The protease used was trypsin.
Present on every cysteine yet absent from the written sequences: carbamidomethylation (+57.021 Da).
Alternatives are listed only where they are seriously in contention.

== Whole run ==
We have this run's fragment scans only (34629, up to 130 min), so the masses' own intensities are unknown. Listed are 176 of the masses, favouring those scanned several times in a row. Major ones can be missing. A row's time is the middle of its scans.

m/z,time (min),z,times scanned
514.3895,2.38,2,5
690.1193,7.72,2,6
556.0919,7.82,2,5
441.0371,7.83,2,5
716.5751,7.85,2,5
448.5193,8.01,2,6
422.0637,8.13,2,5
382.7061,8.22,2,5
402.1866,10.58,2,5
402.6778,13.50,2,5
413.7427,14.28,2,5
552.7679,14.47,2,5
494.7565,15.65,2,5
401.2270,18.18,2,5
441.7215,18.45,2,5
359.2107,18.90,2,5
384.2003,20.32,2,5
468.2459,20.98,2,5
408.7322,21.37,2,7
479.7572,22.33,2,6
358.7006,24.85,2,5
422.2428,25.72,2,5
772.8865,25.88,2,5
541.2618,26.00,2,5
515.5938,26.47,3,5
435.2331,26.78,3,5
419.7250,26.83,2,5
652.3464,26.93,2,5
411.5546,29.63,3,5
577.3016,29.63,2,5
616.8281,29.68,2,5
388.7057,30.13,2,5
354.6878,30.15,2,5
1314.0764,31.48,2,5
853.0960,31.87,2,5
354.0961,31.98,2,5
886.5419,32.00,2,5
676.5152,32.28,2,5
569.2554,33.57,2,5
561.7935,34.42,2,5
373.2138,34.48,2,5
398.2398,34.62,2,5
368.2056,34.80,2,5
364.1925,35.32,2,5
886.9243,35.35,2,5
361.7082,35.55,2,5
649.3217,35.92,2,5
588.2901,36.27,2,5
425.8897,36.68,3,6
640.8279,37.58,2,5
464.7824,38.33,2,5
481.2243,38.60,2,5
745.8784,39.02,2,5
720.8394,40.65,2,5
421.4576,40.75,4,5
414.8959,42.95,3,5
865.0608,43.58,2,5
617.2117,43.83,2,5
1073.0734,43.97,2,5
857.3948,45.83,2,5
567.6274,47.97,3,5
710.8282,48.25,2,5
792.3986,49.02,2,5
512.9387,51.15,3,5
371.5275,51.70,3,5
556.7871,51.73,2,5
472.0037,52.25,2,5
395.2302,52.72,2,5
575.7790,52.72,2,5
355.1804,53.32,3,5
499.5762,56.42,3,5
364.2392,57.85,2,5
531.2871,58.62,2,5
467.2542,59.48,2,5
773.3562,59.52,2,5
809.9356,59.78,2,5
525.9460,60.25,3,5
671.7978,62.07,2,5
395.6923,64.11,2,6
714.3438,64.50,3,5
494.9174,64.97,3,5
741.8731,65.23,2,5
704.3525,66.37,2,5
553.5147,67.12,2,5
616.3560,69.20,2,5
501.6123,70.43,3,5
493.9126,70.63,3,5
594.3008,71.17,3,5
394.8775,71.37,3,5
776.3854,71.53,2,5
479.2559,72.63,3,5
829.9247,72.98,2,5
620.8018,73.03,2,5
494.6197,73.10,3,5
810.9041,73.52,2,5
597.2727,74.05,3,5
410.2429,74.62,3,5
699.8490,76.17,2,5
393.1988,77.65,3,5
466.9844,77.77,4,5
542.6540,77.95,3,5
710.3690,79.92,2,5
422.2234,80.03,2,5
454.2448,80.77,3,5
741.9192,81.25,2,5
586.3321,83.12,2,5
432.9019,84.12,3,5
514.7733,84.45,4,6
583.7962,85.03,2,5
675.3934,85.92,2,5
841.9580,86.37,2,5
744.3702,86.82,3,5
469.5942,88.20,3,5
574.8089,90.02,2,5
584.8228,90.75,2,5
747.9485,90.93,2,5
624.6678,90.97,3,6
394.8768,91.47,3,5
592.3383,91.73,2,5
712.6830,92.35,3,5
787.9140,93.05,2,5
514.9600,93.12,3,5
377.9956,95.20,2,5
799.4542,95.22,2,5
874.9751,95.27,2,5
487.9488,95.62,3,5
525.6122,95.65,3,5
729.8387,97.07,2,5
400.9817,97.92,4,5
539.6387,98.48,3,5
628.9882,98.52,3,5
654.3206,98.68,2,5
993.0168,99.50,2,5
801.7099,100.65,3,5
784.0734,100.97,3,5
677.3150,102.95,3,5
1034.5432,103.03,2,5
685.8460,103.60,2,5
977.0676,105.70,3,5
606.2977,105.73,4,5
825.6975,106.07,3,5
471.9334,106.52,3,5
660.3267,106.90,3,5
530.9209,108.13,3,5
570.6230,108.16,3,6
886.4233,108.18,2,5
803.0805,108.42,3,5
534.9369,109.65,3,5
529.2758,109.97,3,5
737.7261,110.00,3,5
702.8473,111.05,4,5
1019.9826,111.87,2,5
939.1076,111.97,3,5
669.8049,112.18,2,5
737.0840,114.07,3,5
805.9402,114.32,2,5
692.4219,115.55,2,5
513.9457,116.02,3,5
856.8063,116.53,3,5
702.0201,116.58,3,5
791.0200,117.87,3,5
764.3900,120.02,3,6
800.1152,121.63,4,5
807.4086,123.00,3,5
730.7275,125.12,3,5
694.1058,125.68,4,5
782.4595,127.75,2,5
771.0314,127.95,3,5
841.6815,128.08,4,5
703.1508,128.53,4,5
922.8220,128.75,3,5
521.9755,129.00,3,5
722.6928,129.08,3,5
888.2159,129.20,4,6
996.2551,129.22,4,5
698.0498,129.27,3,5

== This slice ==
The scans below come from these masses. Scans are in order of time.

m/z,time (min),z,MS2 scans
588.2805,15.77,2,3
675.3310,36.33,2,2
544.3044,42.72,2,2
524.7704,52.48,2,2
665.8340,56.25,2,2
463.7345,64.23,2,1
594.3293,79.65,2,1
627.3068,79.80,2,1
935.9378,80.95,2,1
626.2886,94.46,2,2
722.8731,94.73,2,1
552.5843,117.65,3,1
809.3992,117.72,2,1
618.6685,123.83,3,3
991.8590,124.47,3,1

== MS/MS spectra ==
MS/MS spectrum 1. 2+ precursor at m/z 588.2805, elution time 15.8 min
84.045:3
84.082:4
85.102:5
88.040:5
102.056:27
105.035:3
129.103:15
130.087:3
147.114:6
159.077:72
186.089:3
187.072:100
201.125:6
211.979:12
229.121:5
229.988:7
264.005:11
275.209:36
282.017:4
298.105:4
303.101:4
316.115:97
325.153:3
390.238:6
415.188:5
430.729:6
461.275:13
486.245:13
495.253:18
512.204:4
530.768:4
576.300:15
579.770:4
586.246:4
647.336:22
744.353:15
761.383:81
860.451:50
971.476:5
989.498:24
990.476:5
Marked peaks:
m/z 187.072: b2
m/z 316.115: b3
m/z 761.383: y7
m/z 159.077: a2
m/z 860.451: y8
m/z 275.209: y2
m/z 102.056: immonium E
m/z 989.498: y9
m/z 647.336: y6
m/z 495.253: y9(2+)
m/z 744.353: y7-17
m/z 129.103: y1-18
m/z 576.300: y5
m/z 486.245: y9-18(2+)
m/z 461.275: y4
m/z 201.125: internal EV-28
m/z 430.729: y8(2+)
m/z 390.238: y3
m/z 147.114: y1
m/z 88.040: a1
m/z 415.188: b4
m/z 971.476: y9-18
m/z 229.121: internal EV
m/z 84.082: immonium K-17
m/z 579.770: precursor-17(2+)
m/z 512.204: b5-17
m/z 530.768: y10(2+)
m/z 298.105: b3-18
m/z 130.087: y1-17
m/z 186.089: internal NA
m/z 84.045: immonium E-18
Peptide call: DAEVNADADKK
ID confidence: 99%

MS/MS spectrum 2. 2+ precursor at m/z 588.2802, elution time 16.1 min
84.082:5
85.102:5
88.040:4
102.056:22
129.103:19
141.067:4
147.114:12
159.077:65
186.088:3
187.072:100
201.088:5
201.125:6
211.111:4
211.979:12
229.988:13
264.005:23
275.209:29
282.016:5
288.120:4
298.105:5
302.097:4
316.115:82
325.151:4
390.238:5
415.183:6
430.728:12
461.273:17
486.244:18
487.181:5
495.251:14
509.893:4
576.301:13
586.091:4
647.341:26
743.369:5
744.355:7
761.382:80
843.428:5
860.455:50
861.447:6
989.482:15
Same precursor as scan 1 and at about the same time. Shared peaks include that scan's y3, y4, y5, y6, y7, y8, y8(2+) and y9(2+).
Marked peaks:
m/z 187.072: b2
m/z 316.115: b3
m/z 761.382: y7
m/z 159.077: a2
m/z 860.455: y8
m/z 275.209: y2
m/z 647.341: y6
m/z 102.056: immonium E
m/z 129.103: y1-18
m/z 486.244: y9-18(2+)
m/z 461.273: y4
m/z 495.251: y9(2+)
m/z 576.301: y5
m/z 430.728: y8(2+)
m/z 147.114: y1
m/z 744.355: y7-17
m/z 415.183: b4
m/z 84.082: immonium K-17
m/z 390.238: y3
m/z 743.369: y7-18
m/z 298.105: b3-18
m/z 201.088: internal AE
m/z 843.428: y8-17
m/z 288.120: a3
m/z 88.040: a1
m/z 186.088: internal NA
Peptide call: DAEVNADADKK
ID confidence: 99%

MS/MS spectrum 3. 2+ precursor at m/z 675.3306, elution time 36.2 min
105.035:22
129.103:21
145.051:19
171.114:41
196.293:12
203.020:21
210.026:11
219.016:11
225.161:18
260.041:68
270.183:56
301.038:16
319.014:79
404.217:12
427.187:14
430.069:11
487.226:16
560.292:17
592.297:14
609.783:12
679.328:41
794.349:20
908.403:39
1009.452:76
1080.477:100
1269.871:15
Marked peaks:
m/z 1080.477: y11
m/z 1009.452: y10
m/z 270.183: b3
m/z 679.328: y7
m/z 171.114: b2
m/z 908.403: y9
m/z 129.103: y1-18
m/z 794.349: y8
m/z 592.297: y6
m/z 404.217: y4
m/z 609.783: y13-18(2+)
Peptide call: LGVATNDSTSGAEK
ID confidence: 99%

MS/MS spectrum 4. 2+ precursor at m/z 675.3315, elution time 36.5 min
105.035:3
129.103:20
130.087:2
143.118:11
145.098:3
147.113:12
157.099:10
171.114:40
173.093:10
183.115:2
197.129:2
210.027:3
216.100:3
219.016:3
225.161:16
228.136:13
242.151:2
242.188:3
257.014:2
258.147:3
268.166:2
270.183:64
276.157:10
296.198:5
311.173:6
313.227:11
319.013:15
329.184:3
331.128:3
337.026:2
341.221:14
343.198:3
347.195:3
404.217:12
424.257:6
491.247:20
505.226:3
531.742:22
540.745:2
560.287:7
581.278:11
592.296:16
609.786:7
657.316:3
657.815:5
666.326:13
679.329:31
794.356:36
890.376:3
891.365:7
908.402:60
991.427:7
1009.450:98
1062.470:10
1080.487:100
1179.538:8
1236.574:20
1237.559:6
The same precursor as scan 3 and at about the same time. The peaks in common include that scan's b3, y4, y6, y7, y8, y9, y10 and y11.
Marked peaks:
m/z 1080.487: y11
m/z 1009.450: y10
m/z 270.183: b3
m/z 908.402: y9
m/z 171.114: b2
m/z 794.356: y8
m/z 679.329: y7
m/z 531.742: y11-18(2+)
m/z 491.247: y5
m/z 129.103: y1-18
m/z 1236.574: y13
m/z 592.296: y6
m/z 341.221: b4
m/z 228.136: internal GVA
m/z 666.326: precursor-18(2+)
m/z 147.113: y1
m/z 404.217: y4
m/z 313.227: a4
m/z 581.278: y12-18(2+)
m/z 143.118: a2
m/z 1062.470: y11-18
m/z 276.157: y2
m/z 157.099: internal GV
m/z 173.093: internal AT
m/z 891.365: y9-17
m/z 991.427: y10-18
m/z 609.786: y13-18(2+)
m/z 424.257: b5-18
m/z 216.100: internal TN
m/z 505.226: y10(2+)
m/z 329.184: y3-18
m/z 347.195: y3
m/z 145.098: internal AT-28
m/z 242.188: a3
m/z 258.147: y2-18
m/z 331.128: internal TND
m/z 130.087: y1-17
m/z 540.745: y11(2+)
Peptide call: LGVATNDSTSGAEK
ID confidence: 99%

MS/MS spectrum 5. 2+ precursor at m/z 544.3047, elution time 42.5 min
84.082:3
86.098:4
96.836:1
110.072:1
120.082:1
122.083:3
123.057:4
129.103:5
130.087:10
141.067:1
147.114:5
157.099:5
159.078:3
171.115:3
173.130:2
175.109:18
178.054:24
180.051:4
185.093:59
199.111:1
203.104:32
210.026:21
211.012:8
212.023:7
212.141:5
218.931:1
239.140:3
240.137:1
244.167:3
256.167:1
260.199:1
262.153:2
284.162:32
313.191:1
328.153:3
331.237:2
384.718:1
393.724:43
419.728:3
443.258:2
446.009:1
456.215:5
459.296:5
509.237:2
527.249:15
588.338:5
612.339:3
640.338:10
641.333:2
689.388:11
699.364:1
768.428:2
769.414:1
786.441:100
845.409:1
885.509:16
Marked peaks:
m/z 786.441: y7
m/z 185.093: b2-18
m/z 393.724: y7(2+)
m/z 203.104: b2
m/z 284.162: b3-18
m/z 175.109: a2
m/z 885.509: y8
m/z 527.249: internal PTEQA
m/z 689.388: y6
m/z 640.338: internal PTEQAI
m/z 130.087: y1-17
m/z 147.114: y1
m/z 456.215: internal PTEQ
m/z 129.103: y1-18
m/z 588.338: y5
m/z 459.296: y4
m/z 86.098: immonium L/I
m/z 84.082: immonium K-17
m/z 171.115: internal PT-28
m/z 328.153: internal PTE
m/z 768.428: y7-18
m/z 443.258: y8(2+)
m/z 331.237: y3
m/z 769.414: y7-17
m/z 199.111: internal PT
m/z 260.199: y2
m/z 384.718: y7-18(2+)
m/z 313.191: internal QAI
Peptide call: TTVPTEQAIK
ID confidence: 99%

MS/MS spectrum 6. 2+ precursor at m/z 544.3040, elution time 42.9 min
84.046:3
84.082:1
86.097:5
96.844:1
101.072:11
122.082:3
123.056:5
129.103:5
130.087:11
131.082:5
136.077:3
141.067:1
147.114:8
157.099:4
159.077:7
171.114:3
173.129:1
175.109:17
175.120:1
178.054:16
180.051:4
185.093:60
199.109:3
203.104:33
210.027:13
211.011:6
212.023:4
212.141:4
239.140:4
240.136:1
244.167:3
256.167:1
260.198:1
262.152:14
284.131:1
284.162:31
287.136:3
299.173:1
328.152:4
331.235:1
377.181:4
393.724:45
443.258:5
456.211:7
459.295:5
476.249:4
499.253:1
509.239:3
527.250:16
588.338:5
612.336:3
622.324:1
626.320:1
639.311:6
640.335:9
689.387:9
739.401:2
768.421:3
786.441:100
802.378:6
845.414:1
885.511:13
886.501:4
The same precursor as scan 5 and at about the same time. The peaks in common include scan 5's y3, y4, y5, y6, y7, y7(2+), y8 and y8(2+).
Marked peaks:
m/z 786.441: y7
m/z 185.093: b2-18
m/z 393.724: y7(2+)
m/z 203.104: b2
m/z 284.162: b3-18
m/z 175.109: a2
m/z 527.250: internal PTEQA
m/z 885.511: y8
m/z 130.087: y1-17
m/z 101.072: immonium Q
m/z 689.387: y6
m/z 640.335: internal PTEQAI
m/z 147.114: y1
m/z 456.211: internal PTEQ
m/z 129.103: y1-18
m/z 443.258: y8(2+)
m/z 588.338: y5
m/z 459.295: y4
m/z 86.097: immonium L/I
m/z 328.152: internal PTE
m/z 199.109: internal PT
m/z 171.114: internal PT-28
m/z 84.046: immonium E-18
m/z 260.198: y2
m/z 84.082: immonium K-17
m/z 331.235: y3
Peptide call: TTVPTEQAIK
ID confidence: 99%

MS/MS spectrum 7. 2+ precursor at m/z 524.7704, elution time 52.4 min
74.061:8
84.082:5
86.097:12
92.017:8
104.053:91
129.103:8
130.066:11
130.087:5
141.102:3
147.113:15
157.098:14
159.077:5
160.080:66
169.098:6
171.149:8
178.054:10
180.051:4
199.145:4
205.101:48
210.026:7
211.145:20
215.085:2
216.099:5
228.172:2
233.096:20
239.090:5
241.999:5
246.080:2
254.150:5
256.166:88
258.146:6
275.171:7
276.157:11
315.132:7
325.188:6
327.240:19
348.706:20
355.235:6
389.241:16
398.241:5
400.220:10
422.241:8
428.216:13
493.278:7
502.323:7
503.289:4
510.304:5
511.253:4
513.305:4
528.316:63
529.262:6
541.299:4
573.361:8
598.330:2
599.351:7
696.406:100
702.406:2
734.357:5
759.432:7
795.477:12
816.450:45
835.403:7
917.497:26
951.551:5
Marked peaks:
m/z 104.053: immonium M
m/z 205.101: a2
m/z 816.450: y8
m/z 917.497: y9
m/z 233.096: b2
m/z 389.241: y3
m/z 147.113: y1
m/z 86.097: immonium L/I
m/z 276.157: y2
m/z 74.061: immonium T
m/z 573.361: y5
m/z 129.103: y1-18
m/z 759.432: y7
m/z 315.132: internal GGEA
m/z 502.323: y4
m/z 258.146: y2-18
m/z 216.099: internal TGG
m/z 130.087: y1-17
m/z 84.082: immonium K-17
m/z 702.406: y6
m/z 215.085: b2-18
Peptide call: MTGGEALIEK
ID confidence: 99%

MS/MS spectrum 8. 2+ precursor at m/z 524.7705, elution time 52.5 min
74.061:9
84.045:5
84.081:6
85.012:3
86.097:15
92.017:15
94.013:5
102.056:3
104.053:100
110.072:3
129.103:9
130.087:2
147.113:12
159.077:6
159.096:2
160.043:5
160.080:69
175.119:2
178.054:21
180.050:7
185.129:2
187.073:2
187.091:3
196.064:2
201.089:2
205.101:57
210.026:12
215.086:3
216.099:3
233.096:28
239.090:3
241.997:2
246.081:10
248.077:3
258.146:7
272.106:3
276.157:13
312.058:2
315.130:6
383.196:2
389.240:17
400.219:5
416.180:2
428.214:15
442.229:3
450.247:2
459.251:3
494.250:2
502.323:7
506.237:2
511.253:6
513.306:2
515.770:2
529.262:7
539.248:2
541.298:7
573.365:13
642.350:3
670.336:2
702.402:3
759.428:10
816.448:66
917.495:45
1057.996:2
The same precursor as scan 7 and at about the same time. The peaks in common include scan 7's y2, y3, y4, y5, y6, y7, y8 and y9.
Marked peaks:
m/z 104.053: immonium M
m/z 816.448: y8
m/z 205.101: a2
m/z 917.495: y9
m/z 233.096: b2
m/z 389.240: y3
m/z 86.097: immonium L/I
m/z 276.157: y2
m/z 573.365: y5
m/z 147.113: y1
m/z 759.428: y7
m/z 74.061: immonium T
m/z 129.103: y1-18
m/z 258.146: y2-18
m/z 502.323: y4
m/z 315.130: internal GGEA
m/z 159.077: internal TG
m/z 84.081: immonium K-17
m/z 400.219: y8-17(2+)
m/z 84.045: immonium E-18
m/z 272.106: b3-18
m/z 216.099: internal TGG
m/z 459.251: y9(2+)
m/z 702.402: y6
m/z 215.086: b2-18
m/z 102.056: immonium E
m/z 515.770: precursor-18(2+)
m/z 185.129: internal AL
m/z 450.247: y9-18(2+)
m/z 130.087: y1-17
m/z 201.089: internal EA
m/z 187.073: internal GE
Peptide call: MTGGEALIEK
ID confidence: 99%

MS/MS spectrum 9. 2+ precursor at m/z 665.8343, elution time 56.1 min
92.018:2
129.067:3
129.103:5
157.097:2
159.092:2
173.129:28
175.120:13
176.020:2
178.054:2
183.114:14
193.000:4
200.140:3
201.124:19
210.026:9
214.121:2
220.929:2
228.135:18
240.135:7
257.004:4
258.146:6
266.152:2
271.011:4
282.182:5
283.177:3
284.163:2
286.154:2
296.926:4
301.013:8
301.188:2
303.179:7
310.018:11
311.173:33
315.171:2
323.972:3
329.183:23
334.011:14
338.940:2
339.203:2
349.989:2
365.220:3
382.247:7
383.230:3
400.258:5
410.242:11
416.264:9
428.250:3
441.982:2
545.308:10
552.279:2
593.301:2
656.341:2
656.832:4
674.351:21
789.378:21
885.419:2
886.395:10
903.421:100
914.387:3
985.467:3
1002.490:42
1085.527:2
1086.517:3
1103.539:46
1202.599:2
Marked peaks:
m/z 903.421: y7
m/z 1103.539: y9
m/z 1002.490: y8
m/z 311.173: b4-18
m/z 173.129: internal VT-28
m/z 329.183: b4
m/z 789.378: y6
m/z 674.351: y5
m/z 201.124: internal VT
m/z 228.135: b3
m/z 183.114: internal VT-18
m/z 175.120: y1
m/z 410.242: b5-18
m/z 545.308: y4
m/z 886.395: y7-17
m/z 416.264: y3
m/z 240.135: internal GVT-18
m/z 303.179: y2
m/z 258.146: internal GVT
m/z 129.103: internal GV-28
m/z 400.258: a5
m/z 656.832: precursor-18(2+)
m/z 129.067: b2
m/z 200.140: a3
m/z 428.250: b5
m/z 1086.517: y9-17
m/z 985.467: y8-17
m/z 301.188: a4
m/z 157.097: internal GV
m/z 656.341: y5-18
m/z 885.419: y7-18
m/z 286.154: y2-17
m/z 1202.599: y10
m/z 552.279: y9(2+)
m/z 1085.527: y9-18
m/z 214.121: internal VN
m/z 315.171: internal TVN
Peptide call: AGVTVNDEELQR
ID confidence: 99%

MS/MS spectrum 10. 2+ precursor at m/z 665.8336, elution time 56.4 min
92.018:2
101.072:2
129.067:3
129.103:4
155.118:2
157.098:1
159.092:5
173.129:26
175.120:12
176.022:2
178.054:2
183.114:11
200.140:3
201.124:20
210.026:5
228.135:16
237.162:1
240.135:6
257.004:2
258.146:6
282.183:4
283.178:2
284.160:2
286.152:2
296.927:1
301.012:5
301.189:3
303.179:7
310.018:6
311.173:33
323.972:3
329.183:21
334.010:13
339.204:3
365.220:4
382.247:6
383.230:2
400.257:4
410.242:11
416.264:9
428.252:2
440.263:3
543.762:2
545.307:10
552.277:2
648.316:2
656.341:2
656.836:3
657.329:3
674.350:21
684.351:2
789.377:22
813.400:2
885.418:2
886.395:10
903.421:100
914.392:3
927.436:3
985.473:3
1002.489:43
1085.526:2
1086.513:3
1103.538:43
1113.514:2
Same precursor as scan 9 and at about the same time. The peaks in common include that scan's y3, y4, y5, y6, y7, y8, y9 and y9(2+).
Marked peaks:
m/z 903.421: y7
m/z 1103.538: y9
m/z 1002.489: y8
m/z 311.173: b4-18
m/z 173.129: internal VT-28
m/z 789.377: y6
m/z 329.183: b4
m/z 674.350: y5
m/z 201.124: internal VT
m/z 228.135: b3
m/z 175.120: y1
m/z 183.114: internal VT-18
m/z 410.242: b5-18
m/z 545.307: y4
m/z 886.395: y7-17
m/z 416.264: y3
m/z 303.179: y2
m/z 240.135: internal GVT-18
m/z 258.146: internal GVT
m/z 129.103: internal GV-28
m/z 400.257: a5
m/z 200.140: a3
m/z 129.067: b2
m/z 1086.513: y9-17
m/z 656.836: precursor-18(2+)
m/z 657.329: b7
m/z 301.189: a4
m/z 428.252: b5
m/z 1085.526: y9-18
m/z 656.341: y5-18
m/z 885.418: y7-18
m/z 286.152: y2-17
m/z 101.072: a2
m/z 552.277: y9(2+)
m/z 543.762: y9-17(2+)
m/z 157.098: internal GV
Peptide call: AGVTVNDEELQR
ID confidence: 99%

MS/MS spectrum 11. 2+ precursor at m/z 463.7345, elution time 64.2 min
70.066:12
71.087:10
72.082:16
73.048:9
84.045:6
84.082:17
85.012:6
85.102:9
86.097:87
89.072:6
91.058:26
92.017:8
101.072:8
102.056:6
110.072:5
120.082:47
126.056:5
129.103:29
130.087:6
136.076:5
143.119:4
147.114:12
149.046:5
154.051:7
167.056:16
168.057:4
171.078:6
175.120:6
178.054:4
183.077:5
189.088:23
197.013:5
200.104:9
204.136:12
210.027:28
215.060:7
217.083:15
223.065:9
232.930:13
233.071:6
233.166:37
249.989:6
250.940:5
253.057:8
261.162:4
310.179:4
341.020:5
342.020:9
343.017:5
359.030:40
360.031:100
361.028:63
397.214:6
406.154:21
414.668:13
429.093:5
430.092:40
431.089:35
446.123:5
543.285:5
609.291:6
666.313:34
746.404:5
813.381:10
Marked peaks:
m/z 86.097: immonium L/I
m/z 120.082: immonium F
m/z 233.166: a2
m/z 666.313: y6
m/z 129.103: y1-18
m/z 84.082: immonium K-17
m/z 147.114: y1
m/z 70.066: immonium P
m/z 813.381: y7
m/z 397.214: y3
m/z 609.291: y5
m/z 130.087: y1-17
m/z 136.076: immonium Y
m/z 310.179: y2
m/z 261.162: b2
Peptide call: LFGPDSYK
ID confidence: 99%

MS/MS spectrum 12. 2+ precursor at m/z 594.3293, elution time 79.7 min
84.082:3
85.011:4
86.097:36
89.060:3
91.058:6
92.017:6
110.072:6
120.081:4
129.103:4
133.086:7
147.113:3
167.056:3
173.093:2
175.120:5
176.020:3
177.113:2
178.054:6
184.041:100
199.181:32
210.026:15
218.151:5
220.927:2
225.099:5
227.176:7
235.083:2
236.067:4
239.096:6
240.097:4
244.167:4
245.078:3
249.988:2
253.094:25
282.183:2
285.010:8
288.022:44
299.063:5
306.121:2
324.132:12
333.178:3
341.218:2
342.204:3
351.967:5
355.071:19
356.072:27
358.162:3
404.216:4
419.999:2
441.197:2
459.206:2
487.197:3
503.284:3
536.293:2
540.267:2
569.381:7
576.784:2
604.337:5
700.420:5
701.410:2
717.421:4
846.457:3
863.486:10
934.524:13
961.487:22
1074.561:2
Marked peaks:
m/z 86.097: immonium L/I
m/z 199.181: a2
m/z 961.487: y9
m/z 227.176: b2
m/z 604.337: y6
m/z 218.151: y2
m/z 129.103: y1-18
m/z 717.421: y7
m/z 404.216: y4
m/z 846.457: y8
m/z 147.113: y1
m/z 358.162: internal IDE
m/z 503.284: y5
m/z 333.178: y3
m/z 84.082: immonium K-17
m/z 342.204: b3
Peptide call: LIDELTVADAK
ID confidence: 99%

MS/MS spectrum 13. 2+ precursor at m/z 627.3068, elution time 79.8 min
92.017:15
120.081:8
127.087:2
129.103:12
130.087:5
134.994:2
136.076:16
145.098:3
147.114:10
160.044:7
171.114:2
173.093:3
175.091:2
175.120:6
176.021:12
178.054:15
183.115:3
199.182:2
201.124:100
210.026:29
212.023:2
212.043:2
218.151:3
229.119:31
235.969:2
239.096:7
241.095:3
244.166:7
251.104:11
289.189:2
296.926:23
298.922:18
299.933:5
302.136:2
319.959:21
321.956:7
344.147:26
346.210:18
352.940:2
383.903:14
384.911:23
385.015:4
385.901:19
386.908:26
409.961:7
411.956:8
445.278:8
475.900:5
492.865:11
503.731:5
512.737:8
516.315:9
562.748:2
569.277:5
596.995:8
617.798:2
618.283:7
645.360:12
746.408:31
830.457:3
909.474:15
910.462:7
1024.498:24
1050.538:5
Marked peaks:
m/z 201.124: a2
m/z 229.119: b2
m/z 746.408: y8
m/z 344.147: b3
m/z 1024.498: y10
m/z 346.210: y4
m/z 136.076: immonium Y
m/z 909.474: y9
m/z 645.360: y7
m/z 129.103: y1-18
m/z 147.114: y1
m/z 516.315: y6
m/z 445.278: y5
m/z 130.087: y1-17
m/z 218.151: y2
m/z 617.798: precursor-18(2+)
m/z 171.114: internal AV
m/z 289.189: y3
m/z 302.136: internal TEA
Peptide call: DLDYTEAVGAAK selected as M+1
ID confidence: 99%

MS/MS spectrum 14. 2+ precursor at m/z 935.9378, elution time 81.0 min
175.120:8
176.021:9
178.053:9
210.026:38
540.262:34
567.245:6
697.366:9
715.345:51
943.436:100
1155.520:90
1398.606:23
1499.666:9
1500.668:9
Marked peaks:
m/z 943.436: y8
m/z 1155.520: y10
m/z 715.345: y6
m/z 1398.606: y13
m/z 697.366: b8-18
m/z 1500.668: y14 M+1
m/z 1499.666: y14
m/z 175.120: y1
Peptide call: LGLSTGGEPDPMPNAEER selected as M+1
ID confidence: 90%

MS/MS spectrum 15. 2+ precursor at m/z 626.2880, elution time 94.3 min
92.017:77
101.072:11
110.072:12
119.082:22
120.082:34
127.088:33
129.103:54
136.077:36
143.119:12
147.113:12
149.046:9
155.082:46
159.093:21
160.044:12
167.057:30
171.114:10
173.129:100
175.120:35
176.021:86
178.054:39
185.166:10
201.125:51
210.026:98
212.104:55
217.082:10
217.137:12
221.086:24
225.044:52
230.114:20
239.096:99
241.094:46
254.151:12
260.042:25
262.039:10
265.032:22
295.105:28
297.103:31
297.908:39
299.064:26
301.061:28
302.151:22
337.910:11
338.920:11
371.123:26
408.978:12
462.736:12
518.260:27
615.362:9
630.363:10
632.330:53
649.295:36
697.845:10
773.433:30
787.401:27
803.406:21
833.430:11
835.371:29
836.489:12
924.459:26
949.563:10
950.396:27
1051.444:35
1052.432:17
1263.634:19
Marked peaks:
m/z 173.129: a2
m/z 129.103: y1-18
m/z 201.125: b2
m/z 649.295: y6
m/z 1051.444: y9
m/z 835.371: y7
m/z 518.260: y5
m/z 950.396: y8
m/z 159.093: immonium W
m/z 147.113: y1
Peptide call: SLTDWMANEGK
ID confidence: 99%

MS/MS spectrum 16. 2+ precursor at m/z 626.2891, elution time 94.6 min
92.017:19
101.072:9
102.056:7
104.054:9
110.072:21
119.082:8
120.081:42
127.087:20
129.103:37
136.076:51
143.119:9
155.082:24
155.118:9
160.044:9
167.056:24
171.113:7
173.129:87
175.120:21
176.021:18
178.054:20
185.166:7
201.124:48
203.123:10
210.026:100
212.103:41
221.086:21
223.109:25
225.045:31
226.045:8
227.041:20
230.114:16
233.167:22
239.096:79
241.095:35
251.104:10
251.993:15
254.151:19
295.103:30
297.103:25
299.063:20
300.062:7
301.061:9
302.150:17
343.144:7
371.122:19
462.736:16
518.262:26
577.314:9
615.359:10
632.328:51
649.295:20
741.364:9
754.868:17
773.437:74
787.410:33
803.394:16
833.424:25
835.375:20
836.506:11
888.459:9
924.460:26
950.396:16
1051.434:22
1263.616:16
Same precursor as scan 15 and at about the same time. Recurring here: scan 15's b2, y5, y6, y7, y8 and y9.
Marked peaks:
m/z 173.129: a2
m/z 201.124: b2
m/z 129.103: y1-18
m/z 518.262: y5
m/z 1051.434: y9
m/z 835.375: y7
m/z 649.295: y6
m/z 950.396: y8
m/z 104.054: immonium M
m/z 102.056: immonium E
Peptide call: SLTDWMANEGK
ID confidence: 99%

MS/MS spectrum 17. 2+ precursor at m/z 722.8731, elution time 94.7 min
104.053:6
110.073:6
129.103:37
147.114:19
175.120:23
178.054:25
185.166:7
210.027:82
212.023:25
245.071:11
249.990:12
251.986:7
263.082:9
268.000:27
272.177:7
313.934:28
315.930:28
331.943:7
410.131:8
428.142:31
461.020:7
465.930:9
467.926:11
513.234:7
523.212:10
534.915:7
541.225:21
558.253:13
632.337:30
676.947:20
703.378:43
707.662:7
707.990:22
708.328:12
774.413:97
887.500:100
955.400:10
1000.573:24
Marked peaks:
m/z 887.500: y9
m/z 774.413: y8
m/z 703.378: y7
m/z 428.142: b5-17
m/z 632.337: y6
m/z 1000.573: y10
m/z 175.120: y1
m/z 541.225: b6-17
m/z 558.253: b6
Peptide call: SGEGNILAAAVEASR
ID confidence: 90%

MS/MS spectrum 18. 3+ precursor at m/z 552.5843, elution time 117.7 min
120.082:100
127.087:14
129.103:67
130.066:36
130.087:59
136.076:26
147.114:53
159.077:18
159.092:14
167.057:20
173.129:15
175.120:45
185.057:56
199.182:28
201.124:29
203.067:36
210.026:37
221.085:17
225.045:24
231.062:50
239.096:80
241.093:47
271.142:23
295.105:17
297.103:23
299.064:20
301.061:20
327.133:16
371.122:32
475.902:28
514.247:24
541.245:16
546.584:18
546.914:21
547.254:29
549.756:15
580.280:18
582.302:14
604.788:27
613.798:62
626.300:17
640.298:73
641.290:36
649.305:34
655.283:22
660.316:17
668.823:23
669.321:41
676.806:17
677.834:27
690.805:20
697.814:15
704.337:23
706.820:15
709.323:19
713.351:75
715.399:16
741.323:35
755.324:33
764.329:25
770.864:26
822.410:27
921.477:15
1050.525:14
Marked peaks:
m/z 120.082: immonium F
m/z 713.351: y13(2+)
m/z 129.103: y1-18
m/z 613.798: y11(2+)
m/z 130.087: y1-17
m/z 147.114: y1
m/z 231.062: b2
m/z 669.321: y12-17(2+)
m/z 203.067: a2
m/z 475.902: y13(3+)
m/z 677.834: y12(2+)
m/z 770.864: y14(2+)
m/z 764.329: y6-17
m/z 514.247: y14(3+)
m/z 668.823: y12-18(2+)
m/z 546.914: precursor-17(3+)
m/z 546.584: precursor-18(3+)
m/z 159.092: immonium W
Peptide call: DDAQGAFIGPWIAEK with a calcium ion in place of two protons (+37.947 Da) (unlocalised)
ID confidence: 40%

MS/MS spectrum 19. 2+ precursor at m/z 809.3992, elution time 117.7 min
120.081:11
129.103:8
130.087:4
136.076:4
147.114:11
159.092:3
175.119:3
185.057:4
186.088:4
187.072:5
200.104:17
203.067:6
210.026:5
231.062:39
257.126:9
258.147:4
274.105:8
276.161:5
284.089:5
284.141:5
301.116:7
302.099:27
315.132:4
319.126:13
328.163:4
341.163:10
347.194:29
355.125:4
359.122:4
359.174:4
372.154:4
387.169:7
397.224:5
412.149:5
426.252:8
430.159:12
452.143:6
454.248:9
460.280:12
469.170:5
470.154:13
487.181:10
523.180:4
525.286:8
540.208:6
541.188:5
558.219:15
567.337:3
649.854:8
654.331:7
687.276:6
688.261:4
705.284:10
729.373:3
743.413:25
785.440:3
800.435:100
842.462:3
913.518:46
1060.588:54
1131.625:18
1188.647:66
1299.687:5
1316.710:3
Marked peaks:
m/z 800.435: y7
m/z 1188.647: y11
m/z 1060.588: y9
m/z 913.518: y8
m/z 231.062: b2
m/z 347.194: y3
m/z 302.099: b3
m/z 743.413: y6
m/z 1131.625: y10
m/z 200.104: internal AQ
m/z 558.219: b6
m/z 470.154: b5-17
m/z 460.280: y4
m/z 430.159: b4
m/z 147.114: y1
m/z 120.081: immonium F
m/z 487.181: b5
m/z 341.163: internal GPW
m/z 705.284: b7
m/z 257.126: internal AQG
m/z 454.248: internal IGPW
m/z 129.103: y1-18
m/z 274.105: a3
m/z 649.854: y12-18(2+)
m/z 540.208: b6-18
m/z 203.067: a2
m/z 687.276: b7-18
m/z 469.170: b5-18
m/z 1299.687: y12-17
m/z 397.224: internal PWI
m/z 284.089: b3-18
m/z 284.141: internal PW
m/z 187.072: internal DA
m/z 412.149: b4-18
m/z 541.188: b6-17
m/z 130.087: y1-17
m/z 688.261: b7-17
m/z 315.132: internal DAQ
m/z 186.088: internal QG
m/z 258.147: y2-18
m/z 372.154: internal DAQG
m/z 328.163: internal AQGA
m/z 159.092: immonium W
m/z 1316.710: y12
Peptide call: DDAQGAFIGPWIAEK
ID confidence: 99%

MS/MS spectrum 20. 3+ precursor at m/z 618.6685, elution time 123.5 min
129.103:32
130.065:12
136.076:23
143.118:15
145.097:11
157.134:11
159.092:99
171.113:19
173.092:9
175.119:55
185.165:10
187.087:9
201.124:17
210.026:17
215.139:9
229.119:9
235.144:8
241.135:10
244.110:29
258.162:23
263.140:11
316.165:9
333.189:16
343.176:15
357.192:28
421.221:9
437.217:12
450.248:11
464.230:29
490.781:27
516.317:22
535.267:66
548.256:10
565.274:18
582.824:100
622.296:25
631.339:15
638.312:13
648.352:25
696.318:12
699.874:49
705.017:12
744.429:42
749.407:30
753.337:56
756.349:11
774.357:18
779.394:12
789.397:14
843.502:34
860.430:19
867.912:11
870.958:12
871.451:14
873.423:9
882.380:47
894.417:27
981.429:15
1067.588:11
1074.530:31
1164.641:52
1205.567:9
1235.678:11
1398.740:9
Marked peaks:
m/z 582.824: y10(2+)
m/z 159.092: immonium W
m/z 175.119: y1
m/z 1164.641: y10
m/z 699.874: y12(2+)
m/z 744.429: y6
m/z 843.502: y7
m/z 749.407: y13(2+)
m/z 244.110: internal GW
m/z 357.192: b3
m/z 490.781: y8(2+)
m/z 136.076: immonium Y
m/z 516.317: y4
m/z 171.113: b2
m/z 201.124: internal ID-28
m/z 143.118: a2
m/z 343.176: internal GWV
m/z 631.339: y5
m/z 870.958: y15(2+)
m/z 1235.678: y11
m/z 1067.588: y9
m/z 263.140: internal VY
m/z 1398.740: y12
m/z 229.119: internal ID
m/z 421.221: internal PSHV
m/z 235.144: internal VY-28
Peptide call: IGWVYAPSHVIDVLER
ID confidence: 99%

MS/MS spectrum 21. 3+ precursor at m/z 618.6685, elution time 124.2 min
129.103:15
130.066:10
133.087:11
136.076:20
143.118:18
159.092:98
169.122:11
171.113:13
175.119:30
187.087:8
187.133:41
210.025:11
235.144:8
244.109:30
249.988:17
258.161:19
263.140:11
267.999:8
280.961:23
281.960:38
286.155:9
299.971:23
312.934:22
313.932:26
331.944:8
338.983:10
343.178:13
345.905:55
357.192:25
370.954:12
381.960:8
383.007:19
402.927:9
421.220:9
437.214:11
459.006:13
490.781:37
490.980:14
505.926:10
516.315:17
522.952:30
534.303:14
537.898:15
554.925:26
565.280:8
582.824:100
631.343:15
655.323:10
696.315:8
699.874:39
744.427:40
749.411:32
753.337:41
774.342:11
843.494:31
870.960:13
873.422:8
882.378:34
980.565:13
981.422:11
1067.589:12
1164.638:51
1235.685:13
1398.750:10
The same precursor as scan 20. Shared peaks include that scan's y9, y10, y10(2+), y11, y12, y12(2+), y13(2+) and y15(2+).
Marked peaks:
m/z 582.824: y10(2+)
m/z 159.092: immonium W
m/z 1164.638: y10
m/z 744.427: y6
m/z 699.874: y12(2+)
m/z 490.781: y8(2+)
m/z 749.411: y13(2+)
m/z 843.494: y7
m/z 175.119: y1
m/z 244.109: internal GW
m/z 357.192: b3
m/z 136.076: immonium Y
m/z 143.118: a2
m/z 516.315: y4
m/z 631.343: y5
m/z 534.303: y9(2+)
m/z 171.113: b2
m/z 870.960: y15(2+)
m/z 343.178: internal GWV
m/z 1235.685: y11
m/z 1067.589: y9
m/z 263.140: internal VY
m/z 1398.750: y12
m/z 286.155: y2-18
m/z 421.220: internal PSHV
m/z 235.144: internal VY-28
Peptide call: IGWVYAPSHVIDVLER
ID confidence: 99%

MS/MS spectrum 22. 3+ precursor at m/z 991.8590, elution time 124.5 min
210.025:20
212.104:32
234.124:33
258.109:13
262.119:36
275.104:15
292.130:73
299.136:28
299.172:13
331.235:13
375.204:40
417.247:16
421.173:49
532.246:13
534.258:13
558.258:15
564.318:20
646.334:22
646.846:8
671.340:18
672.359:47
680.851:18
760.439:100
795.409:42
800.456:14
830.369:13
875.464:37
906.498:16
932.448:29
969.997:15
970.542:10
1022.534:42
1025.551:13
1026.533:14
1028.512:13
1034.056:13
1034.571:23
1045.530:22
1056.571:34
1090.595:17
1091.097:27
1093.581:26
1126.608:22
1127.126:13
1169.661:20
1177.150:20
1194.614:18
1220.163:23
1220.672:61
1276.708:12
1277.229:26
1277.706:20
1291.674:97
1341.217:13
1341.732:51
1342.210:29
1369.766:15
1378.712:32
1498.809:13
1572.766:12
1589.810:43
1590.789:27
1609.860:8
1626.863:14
Marked peaks:
m/z 292.130: b2
m/z 1220.672: y23(2+) M+1
m/z 421.173: b3
m/z 672.359: y6
m/z 1056.571: y10
m/z 1091.097: y20(2+) M+1
m/z 1220.163: y23(2+)
m/z 1169.661: y11
m/z 1090.595: y20(2+)
m/z 275.104: b2-17
m/z 1369.766: y13
m/z 800.456: y7
m/z 1626.863: y15
m/z 1498.809: y14
m/z 1034.056: y19(2+)
m/z 534.258: b4
m/z 1025.551: y19-17(2+)
m/z 1341.217: y25(2+)
m/z 331.235: y3
m/z 299.172: internal LGQ
m/z 1276.708: y24(2+)
m/z 1609.860: y15-17
Peptide call: YQELSTALQQAIQESLLGQAKPEDALK selected as M+1
ID confidence: 95%

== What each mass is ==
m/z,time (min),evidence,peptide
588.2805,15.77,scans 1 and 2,DAEVNADADKK
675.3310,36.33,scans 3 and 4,LGVATNDSTSGAEK
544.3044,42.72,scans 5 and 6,TTVPTEQAIK
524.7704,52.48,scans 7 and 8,MTGGEALIEK
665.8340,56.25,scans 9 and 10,AGVTVNDEELQR
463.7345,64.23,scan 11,LFGPDSYK
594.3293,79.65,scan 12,LIDELTVADAK
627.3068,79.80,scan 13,DLDYTEAVGAAK selected as M+1
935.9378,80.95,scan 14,LGLSTGGEPDPMPNAEER selected as M+1
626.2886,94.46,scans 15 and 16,SLTDWMANEGK
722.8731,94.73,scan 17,SGEGNILAAAVEASR
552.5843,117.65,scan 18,"DDAQGAFIGPWIAEK, carrying a calcium ion in place of two protons (+37.947 Da) at an undetermined site (only a guess)"
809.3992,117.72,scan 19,DDAQGAFIGPWIAEK
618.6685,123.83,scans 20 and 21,IGWVYAPSHVIDVLER
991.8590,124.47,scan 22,YQELSTALQQAIQESLLGQAKPEDALK selected as M+1